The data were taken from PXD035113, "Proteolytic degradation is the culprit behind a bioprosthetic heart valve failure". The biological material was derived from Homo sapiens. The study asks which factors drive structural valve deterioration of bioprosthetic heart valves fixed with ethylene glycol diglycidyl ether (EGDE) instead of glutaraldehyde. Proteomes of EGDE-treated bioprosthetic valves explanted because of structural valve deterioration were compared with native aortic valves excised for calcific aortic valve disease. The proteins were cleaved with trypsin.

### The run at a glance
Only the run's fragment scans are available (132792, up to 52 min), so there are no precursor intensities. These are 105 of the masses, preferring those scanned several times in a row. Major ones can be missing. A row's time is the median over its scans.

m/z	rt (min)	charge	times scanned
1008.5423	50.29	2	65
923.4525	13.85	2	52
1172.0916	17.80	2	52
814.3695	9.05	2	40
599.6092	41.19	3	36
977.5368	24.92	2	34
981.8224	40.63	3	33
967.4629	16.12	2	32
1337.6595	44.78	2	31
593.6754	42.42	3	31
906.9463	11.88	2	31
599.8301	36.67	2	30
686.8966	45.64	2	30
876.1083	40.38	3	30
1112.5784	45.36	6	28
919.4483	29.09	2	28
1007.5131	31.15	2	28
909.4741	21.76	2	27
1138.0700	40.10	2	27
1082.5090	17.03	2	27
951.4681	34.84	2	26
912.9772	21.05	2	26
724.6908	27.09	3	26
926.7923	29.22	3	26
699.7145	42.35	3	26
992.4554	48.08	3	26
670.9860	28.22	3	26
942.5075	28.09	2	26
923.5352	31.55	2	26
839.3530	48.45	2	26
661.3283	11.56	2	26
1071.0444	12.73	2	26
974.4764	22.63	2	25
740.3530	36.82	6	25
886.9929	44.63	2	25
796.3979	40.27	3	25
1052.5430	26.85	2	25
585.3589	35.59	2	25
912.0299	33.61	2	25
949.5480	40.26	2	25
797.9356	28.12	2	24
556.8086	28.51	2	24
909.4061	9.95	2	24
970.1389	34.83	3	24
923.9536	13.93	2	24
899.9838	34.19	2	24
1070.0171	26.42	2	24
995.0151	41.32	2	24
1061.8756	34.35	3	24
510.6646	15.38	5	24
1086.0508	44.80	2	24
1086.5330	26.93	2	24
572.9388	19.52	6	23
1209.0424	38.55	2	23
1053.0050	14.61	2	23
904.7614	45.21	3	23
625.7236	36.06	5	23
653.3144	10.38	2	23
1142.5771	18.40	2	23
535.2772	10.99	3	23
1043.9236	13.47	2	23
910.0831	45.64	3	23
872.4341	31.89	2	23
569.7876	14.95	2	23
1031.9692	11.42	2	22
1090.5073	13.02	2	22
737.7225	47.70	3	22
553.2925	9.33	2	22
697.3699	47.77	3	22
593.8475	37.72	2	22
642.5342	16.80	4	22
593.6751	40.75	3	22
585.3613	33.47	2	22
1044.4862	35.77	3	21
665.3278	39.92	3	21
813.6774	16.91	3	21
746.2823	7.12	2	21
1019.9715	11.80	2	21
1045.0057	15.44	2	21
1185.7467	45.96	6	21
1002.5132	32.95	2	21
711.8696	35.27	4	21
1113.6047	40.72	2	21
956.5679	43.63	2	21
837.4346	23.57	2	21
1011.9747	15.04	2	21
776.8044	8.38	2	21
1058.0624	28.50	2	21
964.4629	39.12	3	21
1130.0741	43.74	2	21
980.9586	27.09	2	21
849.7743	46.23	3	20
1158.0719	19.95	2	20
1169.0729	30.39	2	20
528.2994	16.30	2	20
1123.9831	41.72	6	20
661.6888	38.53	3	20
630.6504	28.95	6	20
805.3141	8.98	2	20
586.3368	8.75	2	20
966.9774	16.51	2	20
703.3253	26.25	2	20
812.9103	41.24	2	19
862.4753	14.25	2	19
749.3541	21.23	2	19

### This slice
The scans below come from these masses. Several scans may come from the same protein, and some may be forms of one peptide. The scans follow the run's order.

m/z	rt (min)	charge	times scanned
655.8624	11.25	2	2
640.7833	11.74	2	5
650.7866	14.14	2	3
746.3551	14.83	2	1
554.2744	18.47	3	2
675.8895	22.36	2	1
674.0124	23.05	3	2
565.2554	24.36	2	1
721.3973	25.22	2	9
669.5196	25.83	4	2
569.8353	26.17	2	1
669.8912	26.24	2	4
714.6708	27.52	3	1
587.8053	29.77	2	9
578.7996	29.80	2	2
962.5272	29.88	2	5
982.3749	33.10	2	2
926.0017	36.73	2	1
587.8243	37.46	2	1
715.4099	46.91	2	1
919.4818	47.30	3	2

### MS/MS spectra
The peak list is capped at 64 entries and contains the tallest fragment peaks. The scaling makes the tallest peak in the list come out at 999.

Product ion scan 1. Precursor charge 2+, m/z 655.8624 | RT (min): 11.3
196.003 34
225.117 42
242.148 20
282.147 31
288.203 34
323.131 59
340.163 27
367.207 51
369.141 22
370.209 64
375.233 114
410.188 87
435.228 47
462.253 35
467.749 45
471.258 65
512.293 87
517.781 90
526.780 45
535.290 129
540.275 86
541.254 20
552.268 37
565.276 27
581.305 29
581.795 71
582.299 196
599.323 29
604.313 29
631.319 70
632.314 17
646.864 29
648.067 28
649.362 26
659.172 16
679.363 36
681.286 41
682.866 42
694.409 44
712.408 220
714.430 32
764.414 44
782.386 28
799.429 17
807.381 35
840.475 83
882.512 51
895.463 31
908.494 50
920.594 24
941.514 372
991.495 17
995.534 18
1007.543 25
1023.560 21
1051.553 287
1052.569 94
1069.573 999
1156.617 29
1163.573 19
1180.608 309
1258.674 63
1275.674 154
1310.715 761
Fragment ions: 242.148 (b2), 288.203 (y2), 370.209 (b3), 375.233 (y3), 462.253 (y8-H2O(2+)), 471.258 (b4), 512.293 (y4), 526.780 (y9-NH3(2+)), 535.290 (y9(2+)), 581.305 (b5-H2O), 646.864 (precursor-H2O(2+)), 712.408 (y6), 799.429 (b7), 840.475 (y7), 941.514 (y8), 1051.553 (y9-H2O), 1069.573 (y9), 1180.608 (y10-NH3), 1310.715 (precursor)
Leading candidate: LQQTQSLHSLR (prob. 0.99)

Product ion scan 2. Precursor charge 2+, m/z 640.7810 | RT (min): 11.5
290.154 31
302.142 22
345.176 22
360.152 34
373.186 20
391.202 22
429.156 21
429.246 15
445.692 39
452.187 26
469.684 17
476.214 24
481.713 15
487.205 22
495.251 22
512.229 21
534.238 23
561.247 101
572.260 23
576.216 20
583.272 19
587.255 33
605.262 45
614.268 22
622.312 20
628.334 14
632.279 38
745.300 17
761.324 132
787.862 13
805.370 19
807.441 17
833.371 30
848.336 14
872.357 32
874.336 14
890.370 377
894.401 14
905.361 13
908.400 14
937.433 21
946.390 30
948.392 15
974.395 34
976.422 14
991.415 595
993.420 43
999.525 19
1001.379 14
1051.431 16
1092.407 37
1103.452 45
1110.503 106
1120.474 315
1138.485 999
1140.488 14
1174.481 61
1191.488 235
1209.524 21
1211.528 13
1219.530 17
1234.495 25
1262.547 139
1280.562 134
Fragment ions: nothing assigned
Leading candidate: unidentified

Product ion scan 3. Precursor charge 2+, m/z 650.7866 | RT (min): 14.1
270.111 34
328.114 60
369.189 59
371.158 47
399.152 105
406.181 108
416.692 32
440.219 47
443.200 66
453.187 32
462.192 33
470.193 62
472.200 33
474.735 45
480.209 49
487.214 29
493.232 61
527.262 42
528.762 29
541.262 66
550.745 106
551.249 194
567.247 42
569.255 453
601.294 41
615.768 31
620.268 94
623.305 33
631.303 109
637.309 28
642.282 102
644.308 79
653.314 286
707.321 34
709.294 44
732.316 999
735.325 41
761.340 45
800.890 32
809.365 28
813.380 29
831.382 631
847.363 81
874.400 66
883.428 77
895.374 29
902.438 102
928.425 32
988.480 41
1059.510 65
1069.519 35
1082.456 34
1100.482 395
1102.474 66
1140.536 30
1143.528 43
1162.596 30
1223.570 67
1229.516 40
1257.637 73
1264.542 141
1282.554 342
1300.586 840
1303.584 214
Fragment ions: 328.114 (internal EDT(-18.01)), 371.158 (a4), 399.152 (b4), 406.181 (y3), 443.200 (y7-NH3(2+)), 470.193 (b5), 493.232 (y8(2+)), 541.262 (a6), 550.745 (y9(2+)), 551.249 (b6-H2O), 569.255 (b6), 642.282 (precursor-NH3(2+)), 732.316 (b7), 831.382 (y6), 895.374 (b8), 1082.456 (y9-H2O), 1100.482 (y9), 1229.516 (y10)
Leading candidate: AEDT(-18.01)AVYYC(+57.02)AR (prob. 0.70); alternatively AED(-18.01)TAVYYC(+57.02)AR (prob. 0.20)
Localization is not certain.

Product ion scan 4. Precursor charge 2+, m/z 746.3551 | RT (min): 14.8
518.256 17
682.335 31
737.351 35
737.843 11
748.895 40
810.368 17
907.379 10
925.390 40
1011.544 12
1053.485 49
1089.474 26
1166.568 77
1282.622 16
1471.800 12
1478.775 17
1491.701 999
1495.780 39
Fragment ions: 518.256 (y4), 682.335 (b6), 737.351 (precursor-H2O(2+)), 737.843 (precursor-NH3(2+)), 810.368 (y6), 907.379 (y7-H2O), 925.390 (y7), 1053.485 (y8), 1089.474 (b9), 1166.568 (y9), 1491.701 (precursor)
Leading candidate: (-18.01)-EVDLKDYEDQQK (prob. 0.70)

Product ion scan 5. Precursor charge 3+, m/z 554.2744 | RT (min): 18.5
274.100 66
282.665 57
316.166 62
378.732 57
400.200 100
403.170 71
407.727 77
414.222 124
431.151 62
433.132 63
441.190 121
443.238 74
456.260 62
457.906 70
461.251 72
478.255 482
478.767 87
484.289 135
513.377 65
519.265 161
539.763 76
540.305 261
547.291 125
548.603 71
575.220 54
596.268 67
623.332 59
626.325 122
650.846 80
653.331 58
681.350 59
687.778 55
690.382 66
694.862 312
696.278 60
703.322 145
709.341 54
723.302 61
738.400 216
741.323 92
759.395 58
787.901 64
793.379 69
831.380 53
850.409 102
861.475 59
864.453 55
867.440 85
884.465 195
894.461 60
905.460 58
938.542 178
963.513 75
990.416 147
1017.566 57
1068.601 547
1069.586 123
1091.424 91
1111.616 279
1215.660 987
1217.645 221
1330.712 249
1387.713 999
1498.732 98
Fragment ions: 274.100 (b3), 478.255 (y10(2+)), 548.603 (precursor-NH3(3+)), 575.220 (b6-H2O), 738.400 (y8-NH3), 867.440 (y9-NH3), 884.465 (y9), 1068.601 (y11), 1215.660 (y12), 1330.712 (y13), 1387.713 (y14), 1498.732 (y15-H2O)
Leading candidate: SGEGDFLAEGGGVRGPR (prob. 0.75)

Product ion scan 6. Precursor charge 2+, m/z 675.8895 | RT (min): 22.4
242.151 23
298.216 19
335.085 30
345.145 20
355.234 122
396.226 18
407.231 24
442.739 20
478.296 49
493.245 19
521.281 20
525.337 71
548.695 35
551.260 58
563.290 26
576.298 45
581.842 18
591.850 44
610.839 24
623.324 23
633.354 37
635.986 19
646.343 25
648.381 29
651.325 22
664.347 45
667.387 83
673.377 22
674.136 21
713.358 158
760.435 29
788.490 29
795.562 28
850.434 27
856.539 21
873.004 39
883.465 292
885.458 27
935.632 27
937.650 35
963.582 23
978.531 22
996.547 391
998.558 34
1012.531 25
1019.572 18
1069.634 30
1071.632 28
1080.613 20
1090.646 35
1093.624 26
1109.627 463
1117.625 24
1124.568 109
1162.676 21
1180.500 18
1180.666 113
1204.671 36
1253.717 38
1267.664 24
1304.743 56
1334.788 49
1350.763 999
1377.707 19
Fragment ions: 242.151 (b2), 355.234 (b3), 525.337 (b5), 576.298 (y5), 581.842 (y11-H2O(2+)), 667.387 (precursor-NH3(2+)), 713.358 (y6), 883.465 (y8), 978.531 (y9-H2O), 996.547 (y9), 1109.627 (y10), 1117.625 (b10), 1180.666 (y11), 1204.671 (b11)
Leading candidate: (+57.02)-LAILGIHNEVSK (prob. 0.85)

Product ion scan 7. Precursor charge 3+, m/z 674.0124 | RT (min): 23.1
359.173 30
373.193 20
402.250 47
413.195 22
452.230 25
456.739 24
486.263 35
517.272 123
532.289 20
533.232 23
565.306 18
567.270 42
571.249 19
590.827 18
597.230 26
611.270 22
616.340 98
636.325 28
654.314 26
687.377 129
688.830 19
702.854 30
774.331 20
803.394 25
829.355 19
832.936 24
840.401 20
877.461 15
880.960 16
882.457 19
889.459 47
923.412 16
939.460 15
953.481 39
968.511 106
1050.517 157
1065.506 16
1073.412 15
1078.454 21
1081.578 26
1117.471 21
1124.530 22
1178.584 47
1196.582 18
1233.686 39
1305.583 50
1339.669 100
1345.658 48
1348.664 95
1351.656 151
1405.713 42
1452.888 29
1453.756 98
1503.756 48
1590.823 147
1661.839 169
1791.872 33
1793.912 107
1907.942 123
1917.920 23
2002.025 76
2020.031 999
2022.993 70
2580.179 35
Fragment ions: 359.173 (b3), 373.193 (internal LC(+57.02)V), 402.250 (y4), 517.272 (y5), 532.289 (y11-H2O(2+)), 567.270 (b5), 590.827 (y12(2+)), 616.340 (y6), 687.377 (y7), 702.854 (b13(2+)), 840.401 (b7), 939.460 (b8), 1081.578 (y11), 1178.584 (b11-H2O), 1196.582 (b11), 1453.756 (y14), 1503.756 (b14), 1590.823 (y15), 1661.839 (y16), 2020.031 (precursor)
Leading candidate: INMAHLC(+57.02)VIGSHAVN(+0.98)GVAR (prob. 0.98)

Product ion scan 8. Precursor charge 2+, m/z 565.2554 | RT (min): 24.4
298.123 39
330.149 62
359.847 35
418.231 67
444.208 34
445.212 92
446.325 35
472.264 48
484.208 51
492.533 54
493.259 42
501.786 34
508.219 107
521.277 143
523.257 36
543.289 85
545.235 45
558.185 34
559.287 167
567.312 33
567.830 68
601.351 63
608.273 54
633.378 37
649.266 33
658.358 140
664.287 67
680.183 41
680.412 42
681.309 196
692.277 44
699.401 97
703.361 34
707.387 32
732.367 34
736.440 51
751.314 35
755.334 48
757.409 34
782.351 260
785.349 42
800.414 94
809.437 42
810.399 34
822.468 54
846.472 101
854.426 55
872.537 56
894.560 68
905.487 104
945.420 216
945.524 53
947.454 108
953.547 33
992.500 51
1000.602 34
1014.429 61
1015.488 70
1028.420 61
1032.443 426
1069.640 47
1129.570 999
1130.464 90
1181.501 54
Fragment ions: 330.149 (b3-H2O), 508.219 (y8-NH3(2+)), 521.277 (y4), 664.287 (y5-NH3), 681.309 (y5), 692.277 (b6-H2O), 782.351 (y6), 945.420 (y7), 1032.443 (y8)
Leading candidate: PSYTC(+57.02)TC(+57.02)LK (prob. 0.99)

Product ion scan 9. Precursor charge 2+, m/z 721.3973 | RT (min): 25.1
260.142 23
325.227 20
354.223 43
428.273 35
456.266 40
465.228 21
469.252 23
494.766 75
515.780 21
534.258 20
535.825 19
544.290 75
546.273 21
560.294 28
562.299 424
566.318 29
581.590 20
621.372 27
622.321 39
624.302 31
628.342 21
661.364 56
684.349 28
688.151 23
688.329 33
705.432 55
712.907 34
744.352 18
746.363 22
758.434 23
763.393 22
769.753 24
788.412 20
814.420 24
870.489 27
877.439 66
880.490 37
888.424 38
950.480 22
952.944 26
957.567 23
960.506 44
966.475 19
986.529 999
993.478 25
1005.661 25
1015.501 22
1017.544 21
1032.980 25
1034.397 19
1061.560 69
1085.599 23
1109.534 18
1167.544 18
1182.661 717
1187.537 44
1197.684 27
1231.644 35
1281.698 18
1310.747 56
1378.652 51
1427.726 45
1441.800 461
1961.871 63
Fragment ions: 260.142 (b2), 456.266 (b4), 562.299 (y5), 661.364 (y6), 880.490 (b8), 960.506 (b9-NH3), 986.529 (y9), 1017.544 (b10-NH3), 1085.599 (y10), 1182.661 (y11), 1310.747 (y12)
Leading candidate: MKPVPDLVPGNFK (prob. 0.99)

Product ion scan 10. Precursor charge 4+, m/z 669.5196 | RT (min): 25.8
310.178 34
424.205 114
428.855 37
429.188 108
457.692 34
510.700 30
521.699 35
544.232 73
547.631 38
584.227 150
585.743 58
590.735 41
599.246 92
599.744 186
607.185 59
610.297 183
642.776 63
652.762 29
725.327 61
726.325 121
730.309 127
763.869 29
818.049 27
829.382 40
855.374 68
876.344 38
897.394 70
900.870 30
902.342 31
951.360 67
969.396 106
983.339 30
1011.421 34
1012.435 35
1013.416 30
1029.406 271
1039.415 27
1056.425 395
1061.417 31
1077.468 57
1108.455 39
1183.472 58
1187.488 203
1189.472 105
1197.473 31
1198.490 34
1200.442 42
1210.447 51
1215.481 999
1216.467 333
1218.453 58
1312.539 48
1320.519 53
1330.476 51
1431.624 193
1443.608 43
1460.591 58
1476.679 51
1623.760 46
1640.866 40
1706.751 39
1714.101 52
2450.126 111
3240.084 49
Fragment ions: 310.178 (y2), 457.692 (b8(2+)), 584.227 (b5), 599.246 (b10-H2O(2+)), 599.744 (b10-NH3(2+)), 610.297 (y4), 725.327 (y5), 730.309 (b12(2+)), 902.342 (b15-H2O(2+)), 969.396 (y7), 1029.406 (b9), 1039.415 (y8-NH3), 1056.425 (y8), 1187.488 (a10), 1197.473 (b10-H2O), 1215.481 (b10), 1216.467 (y9), 1312.539 (b11), 1460.591 (y11)
Leading candidate: HQSAC(+57.02)KDSDWPFC(+57.02)SDEDWNYK (prob. 0.99)

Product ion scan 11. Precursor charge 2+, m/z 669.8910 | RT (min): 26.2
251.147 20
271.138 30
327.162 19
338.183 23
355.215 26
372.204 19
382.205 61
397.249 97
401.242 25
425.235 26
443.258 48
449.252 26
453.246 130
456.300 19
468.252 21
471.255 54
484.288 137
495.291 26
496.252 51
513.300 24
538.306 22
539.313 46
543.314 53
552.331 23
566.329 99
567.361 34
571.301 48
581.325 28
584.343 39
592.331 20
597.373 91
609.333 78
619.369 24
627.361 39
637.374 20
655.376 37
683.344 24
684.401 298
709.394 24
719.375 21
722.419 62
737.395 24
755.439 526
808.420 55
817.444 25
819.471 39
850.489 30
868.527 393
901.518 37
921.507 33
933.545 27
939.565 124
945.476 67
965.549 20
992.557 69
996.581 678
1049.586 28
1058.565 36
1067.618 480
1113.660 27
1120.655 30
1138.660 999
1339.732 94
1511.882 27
Fragment ions: 271.138 (internal AAGA), 338.183 (internal LSH), 382.205 (b5-H2O), 397.249 (y3), 443.258 (a6), 453.246 (b6-H2O), 471.255 (b6), 484.288 (y4), 566.329 (b7-H2O), 584.343 (b7), 597.373 (y5), 619.369 (y13(2+)), 637.374 (b8-H2O), 655.376 (b8), 684.401 (y6), 755.439 (y7), 868.527 (y8), 939.565 (y9), 996.581 (y10), 1067.618 (y11), 1120.655 (y12-H2O), 1138.660 (y12)
Leading candidate: TVAAGALASLSHLK (prob. 0.99)

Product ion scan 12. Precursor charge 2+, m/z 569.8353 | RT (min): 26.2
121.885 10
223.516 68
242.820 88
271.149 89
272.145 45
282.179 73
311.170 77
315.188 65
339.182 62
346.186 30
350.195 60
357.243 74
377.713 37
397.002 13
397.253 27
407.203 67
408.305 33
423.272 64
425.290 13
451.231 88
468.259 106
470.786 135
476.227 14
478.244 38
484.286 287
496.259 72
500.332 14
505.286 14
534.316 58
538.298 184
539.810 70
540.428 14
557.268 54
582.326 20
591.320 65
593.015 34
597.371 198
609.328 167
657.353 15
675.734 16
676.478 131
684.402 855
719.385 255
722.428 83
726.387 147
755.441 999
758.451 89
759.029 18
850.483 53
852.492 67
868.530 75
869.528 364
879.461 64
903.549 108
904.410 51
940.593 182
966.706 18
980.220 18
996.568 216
Relative to scan 11, this peptide measures about 200.11 Da lighter. The peaks in common include scan 11's y3, y4, y5, y6, y7, y8 and y10.
Fragment ions: 397.253 (y3), 484.286 (y4), 534.316 (y11(2+)), 597.371 (y5), 684.402 (y6), 755.441 (y7), 868.530 (y8), 879.461 (b10), 996.568 (y10)
Leading candidate: AAGALASLSHLK (prob. 0.99)

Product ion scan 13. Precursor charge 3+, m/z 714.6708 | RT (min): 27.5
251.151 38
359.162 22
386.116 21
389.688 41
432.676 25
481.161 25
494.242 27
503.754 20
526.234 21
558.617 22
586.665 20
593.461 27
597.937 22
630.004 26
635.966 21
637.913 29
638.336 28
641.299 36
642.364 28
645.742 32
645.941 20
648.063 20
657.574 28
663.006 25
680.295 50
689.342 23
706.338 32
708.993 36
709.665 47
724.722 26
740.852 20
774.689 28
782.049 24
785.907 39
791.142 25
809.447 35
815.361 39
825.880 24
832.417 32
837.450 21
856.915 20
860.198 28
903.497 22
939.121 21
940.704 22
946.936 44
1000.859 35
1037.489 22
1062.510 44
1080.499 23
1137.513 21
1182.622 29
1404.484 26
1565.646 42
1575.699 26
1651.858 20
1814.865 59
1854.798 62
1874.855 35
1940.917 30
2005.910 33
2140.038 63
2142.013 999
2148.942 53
Fragment ions: 251.151 (b2), 389.688 (b6(2+)), 494.242 (b4), 641.299 (b5), 708.993 (precursor-NH3(3+)), 1062.510 (b9), 1080.499 (y8), 1137.513 (y9), 1575.699 (b13), 1874.855 (y15-NH3)
Leading candidate: HLQDFHLNGFDHNFC(+57.02)LK (prob. 0.90)

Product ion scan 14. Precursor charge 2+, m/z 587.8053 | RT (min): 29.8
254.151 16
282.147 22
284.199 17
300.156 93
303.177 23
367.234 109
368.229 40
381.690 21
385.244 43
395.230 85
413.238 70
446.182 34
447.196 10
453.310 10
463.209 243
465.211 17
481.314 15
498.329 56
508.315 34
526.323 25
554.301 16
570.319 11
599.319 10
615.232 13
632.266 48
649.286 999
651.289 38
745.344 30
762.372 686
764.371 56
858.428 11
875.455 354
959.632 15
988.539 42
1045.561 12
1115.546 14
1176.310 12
Fragment ions: 282.147 (b3-H2O), 284.199 (internal GLL), 300.156 (b3), 303.177 (y2), 381.690 (y5(2+)), 385.244 (a4), 395.230 (b4-H2O), 413.238 (b4), 446.182 (y3-NH3), 463.209 (y3), 498.329 (a5), 508.315 (b5-H2O), 526.323 (b5), 632.266 (y4-NH3), 649.286 (y4), 745.344 (y5-NH3), 762.372 (y5), 858.428 (y6-NH3), 875.455 (y6), 988.539 (y7), 1045.561 (y8)
Leading candidate: EGLLLWC(+57.02)QR (prob. 0.99)

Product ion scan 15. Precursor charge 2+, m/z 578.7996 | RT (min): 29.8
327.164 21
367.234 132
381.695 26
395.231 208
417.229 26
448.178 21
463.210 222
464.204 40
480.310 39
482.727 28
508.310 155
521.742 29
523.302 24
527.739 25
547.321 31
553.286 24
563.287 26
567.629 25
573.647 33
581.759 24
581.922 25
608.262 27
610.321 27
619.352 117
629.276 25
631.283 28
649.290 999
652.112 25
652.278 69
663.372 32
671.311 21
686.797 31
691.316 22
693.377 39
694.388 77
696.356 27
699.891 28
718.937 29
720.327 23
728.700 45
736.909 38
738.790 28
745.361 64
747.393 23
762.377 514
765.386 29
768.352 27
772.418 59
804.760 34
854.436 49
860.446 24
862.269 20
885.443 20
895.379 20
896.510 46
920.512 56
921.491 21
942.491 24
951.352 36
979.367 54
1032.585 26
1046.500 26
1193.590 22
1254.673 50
Fragment ions: 367.234 (a4), 381.695 (y5(2+)), 395.231 (b4), 463.210 (y3), 508.310 (b5), 631.283 (y4-H2O), 649.290 (y4), 694.388 (b6), 762.377 (y5), 854.436 (b7)
Leading candidate: (-18.01)-EGLLLWC(+57.02)QR (prob. 0.30)

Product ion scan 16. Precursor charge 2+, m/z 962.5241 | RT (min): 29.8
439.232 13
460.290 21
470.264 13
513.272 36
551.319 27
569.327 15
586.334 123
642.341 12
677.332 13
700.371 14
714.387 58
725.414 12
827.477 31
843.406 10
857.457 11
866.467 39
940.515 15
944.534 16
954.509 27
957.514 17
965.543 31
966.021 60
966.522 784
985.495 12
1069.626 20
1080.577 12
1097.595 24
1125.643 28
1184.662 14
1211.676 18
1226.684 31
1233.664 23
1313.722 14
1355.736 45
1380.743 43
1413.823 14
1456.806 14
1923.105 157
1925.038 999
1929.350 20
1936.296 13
Fragment ions: nothing assigned
Leading candidate: unassigned

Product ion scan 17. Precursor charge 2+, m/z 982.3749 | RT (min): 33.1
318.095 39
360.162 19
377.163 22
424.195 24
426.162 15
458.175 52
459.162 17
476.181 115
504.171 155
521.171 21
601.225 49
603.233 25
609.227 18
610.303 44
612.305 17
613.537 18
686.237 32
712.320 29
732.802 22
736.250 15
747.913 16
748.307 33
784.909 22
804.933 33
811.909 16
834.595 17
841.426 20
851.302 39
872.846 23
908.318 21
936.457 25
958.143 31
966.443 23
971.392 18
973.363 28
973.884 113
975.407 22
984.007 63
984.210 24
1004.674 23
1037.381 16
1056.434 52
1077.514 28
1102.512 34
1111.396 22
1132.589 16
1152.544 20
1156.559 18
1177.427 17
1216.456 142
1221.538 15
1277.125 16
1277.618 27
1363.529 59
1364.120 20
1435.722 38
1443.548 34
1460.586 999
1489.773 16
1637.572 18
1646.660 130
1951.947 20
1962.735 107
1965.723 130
Against scan 10, the neutral mass is about 711.31 Da lighter. Shared peaks include scan 10's y4, y8, y9 and y11. Shifted by that mass: that scan's b9 to 318.095 (b3 here), b10 to 504.171 (b4 here), b11 to 601.225 (b5 here).
Fragment ions: 318.095 (b3), 476.181 (a4), 504.171 (b4), 601.225 (b5), 610.303 (y4), 748.307 (b6), 872.846 (y13-NH3(2+)), 908.318 (b7), 973.363 (precursor-H2O(2+)), 1056.434 (y8), 1216.456 (y9), 1363.529 (y10), 1443.548 (y11-NH3), 1460.586 (y11), 1637.572 (b13-NH3), 1646.660 (y12)
Leading candidate: DSDWPFC(+57.02)SDEDWNYK (prob. 0.90)

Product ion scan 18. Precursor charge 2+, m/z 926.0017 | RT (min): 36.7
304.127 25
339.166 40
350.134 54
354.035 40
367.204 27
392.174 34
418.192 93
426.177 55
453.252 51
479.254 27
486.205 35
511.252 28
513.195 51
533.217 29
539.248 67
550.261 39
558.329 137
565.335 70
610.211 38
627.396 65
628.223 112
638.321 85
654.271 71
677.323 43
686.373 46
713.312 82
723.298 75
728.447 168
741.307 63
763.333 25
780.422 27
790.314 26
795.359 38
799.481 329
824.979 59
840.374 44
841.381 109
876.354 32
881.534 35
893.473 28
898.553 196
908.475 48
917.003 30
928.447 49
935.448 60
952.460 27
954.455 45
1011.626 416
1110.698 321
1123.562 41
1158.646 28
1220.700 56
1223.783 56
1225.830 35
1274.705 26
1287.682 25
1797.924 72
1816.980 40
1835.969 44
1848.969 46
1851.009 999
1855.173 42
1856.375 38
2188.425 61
Fragment ions: 350.134 (b3), 513.195 (b4), 539.248 (internal FYDI), 610.211 (b5-H2O), 627.396 (y5), 628.223 (b5), 713.312 (a6), 723.298 (b6-H2O), 728.447 (y6), 741.307 (b6), 799.481 (y7), 824.979 (y14(2+)), 840.374 (b7), 881.534 (y8-NH3), 898.553 (y8), 917.003 (precursor-H2O(2+)), 935.448 (b8-H2O), 1011.626 (y9), 1110.698 (y10), 1123.562 (b10), 1223.783 (y11), 1851.009 (precursor)
Leading candidate: SDFYDIVLVATPLNRK (prob. 0.99)

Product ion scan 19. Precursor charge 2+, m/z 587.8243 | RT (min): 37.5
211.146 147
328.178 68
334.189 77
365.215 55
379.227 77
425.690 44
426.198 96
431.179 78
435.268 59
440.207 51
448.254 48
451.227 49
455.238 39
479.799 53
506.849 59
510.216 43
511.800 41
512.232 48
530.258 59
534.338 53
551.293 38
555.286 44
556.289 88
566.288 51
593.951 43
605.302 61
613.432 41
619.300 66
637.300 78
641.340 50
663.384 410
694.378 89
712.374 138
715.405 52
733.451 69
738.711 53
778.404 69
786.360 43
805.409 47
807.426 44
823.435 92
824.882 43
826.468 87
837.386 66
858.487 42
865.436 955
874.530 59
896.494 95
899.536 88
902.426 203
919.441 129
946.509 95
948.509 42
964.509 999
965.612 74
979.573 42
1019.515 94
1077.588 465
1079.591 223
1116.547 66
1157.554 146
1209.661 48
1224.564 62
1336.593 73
Fragment ions: 211.146 (b2), 379.227 (b4-H2O), 435.268 (y3), 534.338 (y4), 663.384 (y5), 778.404 (y6), 865.436 (y7), 946.509 (y8-H2O), 964.509 (y8), 1077.588 (y9)
Leading candidate: PLVSDEVFIR (prob. 0.99)

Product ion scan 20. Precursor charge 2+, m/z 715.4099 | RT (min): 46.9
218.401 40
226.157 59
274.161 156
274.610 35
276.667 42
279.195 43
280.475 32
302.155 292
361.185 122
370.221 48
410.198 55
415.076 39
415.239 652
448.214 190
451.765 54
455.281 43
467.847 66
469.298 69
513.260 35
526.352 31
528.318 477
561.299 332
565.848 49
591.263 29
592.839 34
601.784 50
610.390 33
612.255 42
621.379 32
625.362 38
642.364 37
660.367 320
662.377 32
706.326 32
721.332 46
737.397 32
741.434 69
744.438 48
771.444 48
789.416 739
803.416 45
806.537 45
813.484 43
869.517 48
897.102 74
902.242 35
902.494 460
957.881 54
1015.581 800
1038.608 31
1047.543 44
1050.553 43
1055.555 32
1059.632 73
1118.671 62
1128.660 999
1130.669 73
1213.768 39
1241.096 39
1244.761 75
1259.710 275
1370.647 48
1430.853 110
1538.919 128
Fragment ions: 274.161 (a2), 302.155 (b2), 361.185 (y3), 415.239 (b3), 448.214 (y4), 528.318 (b4), 561.299 (y5), 642.364 (y6-H2O), 660.367 (y6), 789.416 (y7), 869.517 (b7), 902.494 (y8), 1015.581 (y9), 1128.660 (y10), 1259.710 (y11)
Leading candidate: (+57.02)-LMLLLEVISGER (prob. 0.85)

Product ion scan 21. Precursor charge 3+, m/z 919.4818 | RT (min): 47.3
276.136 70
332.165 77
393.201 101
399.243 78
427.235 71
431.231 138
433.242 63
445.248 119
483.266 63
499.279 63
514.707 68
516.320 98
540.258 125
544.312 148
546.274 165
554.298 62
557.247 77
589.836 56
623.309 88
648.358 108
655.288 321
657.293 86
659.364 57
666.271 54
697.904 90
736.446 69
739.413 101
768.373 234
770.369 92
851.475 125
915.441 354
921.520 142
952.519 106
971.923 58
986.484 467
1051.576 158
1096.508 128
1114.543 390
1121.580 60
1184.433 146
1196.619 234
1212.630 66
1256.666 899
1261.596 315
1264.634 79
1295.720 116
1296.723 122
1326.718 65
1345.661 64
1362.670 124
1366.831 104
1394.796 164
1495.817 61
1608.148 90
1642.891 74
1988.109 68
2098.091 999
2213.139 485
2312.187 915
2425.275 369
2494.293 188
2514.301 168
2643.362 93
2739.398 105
Fragment ions: 276.136 (internal FQ), 332.165 (b3), 427.235 (b4-H2O), 431.231 (internal MSIV), 445.248 (b4), 516.320 (a5), 540.258 (y4), 544.312 (b5), 648.358 (b12(2+)), 655.288 (y5), 697.904 (b13(2+)), 739.413 (b14-H2O(2+)), 768.373 (y6), 915.441 (y7), 986.484 (y8), 1051.576 (b19(2+)), 1096.508 (y9-H2O), 1114.543 (y9), 1256.666 (y22(2+)), 1261.596 (y10), 1295.720 (b12), 1296.723 (b12 13C), 1362.670 (y11), 1394.796 (b13), 1495.817 (b14), 1642.891 (b15), 2098.091 (y18), 2213.139 (y19), 2312.187 (y20), 2425.275 (y21), 2494.293 (y22-H2O), 2643.362 (y23)
Leading candidate: IMSIVDPNRLGVVTFQAFIDFMSR (prob. 0.99)

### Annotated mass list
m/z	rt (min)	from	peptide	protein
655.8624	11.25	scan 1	LQQTQSLHSLR	DFFA
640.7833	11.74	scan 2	unknown	-
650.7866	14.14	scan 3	AEDT(-18.01)AVYYC(+57.02)AR (site uncertain)	Immunoglobulin alpha-2 heavy chain (P0DOX2) (or a close relative)
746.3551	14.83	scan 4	(-18.01)-EVDLKDYEDQQK (uncertain)	FGA, if the peptide is right
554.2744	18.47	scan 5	SGEGDFLAEGGGVRGPR (uncertain)	FGA, if the peptide is right
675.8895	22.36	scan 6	(+57.02)-LAILGIHNEVSK	ACTN1
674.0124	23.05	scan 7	INMAHLC(+57.02)VIGSHAVN(+0.98)GVAR	PYGB
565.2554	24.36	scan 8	PSYTC(+57.02)TC(+57.02)LK	MFGE8
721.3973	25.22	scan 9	MKPVPDLVPGNFK	FGA
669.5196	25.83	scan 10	HQSAC(+57.02)KDSDWPFC(+57.02)SDEDWNYK	FGA
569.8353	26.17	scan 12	AAGALASLSHLK	ISLR
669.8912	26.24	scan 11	TVAAGALASLSHLK	ISLR
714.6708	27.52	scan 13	HLQDFHLNGFDHNFC(+57.02)LK	GALM
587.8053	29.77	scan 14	EGLLLWC(+57.02)QR	ACTN1 (or a close relative)
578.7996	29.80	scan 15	(-18.01)-EGLLLWC(+57.02)QR (only a guess)	ACTN1 (or a close relative), if the peptide is right
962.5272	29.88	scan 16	unknown	-
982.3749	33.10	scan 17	DSDWPFC(+57.02)SDEDWNYK	FGA
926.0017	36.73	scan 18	SDFYDIVLVATPLNRK	PCYOX1
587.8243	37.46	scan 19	PLVSDEVFIR	PYGB
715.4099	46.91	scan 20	(+57.02)-LMLLLEVISGER	ACTN1 (or a close relative)
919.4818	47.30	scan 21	IMSIVDPNRLGVVTFQAFIDFMSR	ACTN1

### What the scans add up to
- Scans 6, 14, 20 and 21: 4 peptides of Alpha-actinin-1 (ACTN1, P12814). These scans cover residues 65-76, 148-156, 566-577 and 795-818 of its 892 residues. 2 of the peptides could also come from a close relative. Scan 15 may belong here too.
- Scans 7 and 19: 2 peptides of Glycogen phosphorylase, brain form (PYGB, P11216). These scans cover residues 440-458 and 524-533 of its 843 residues.
- Scans 9, 10 and 17: 3 peptides of Fibrinogen alpha chain (FGA, P02671). These scans cover residues 43-63 and 226-238 of its 866 residues. Scans 4 and 5 may belong here too.
- Scans 11 and 12: 2 peptides of Immunoglobulin superfamily containing leucine-rich repeat protein (ISLR, O14498). These scans cover residues 88-101 of its 428 residues.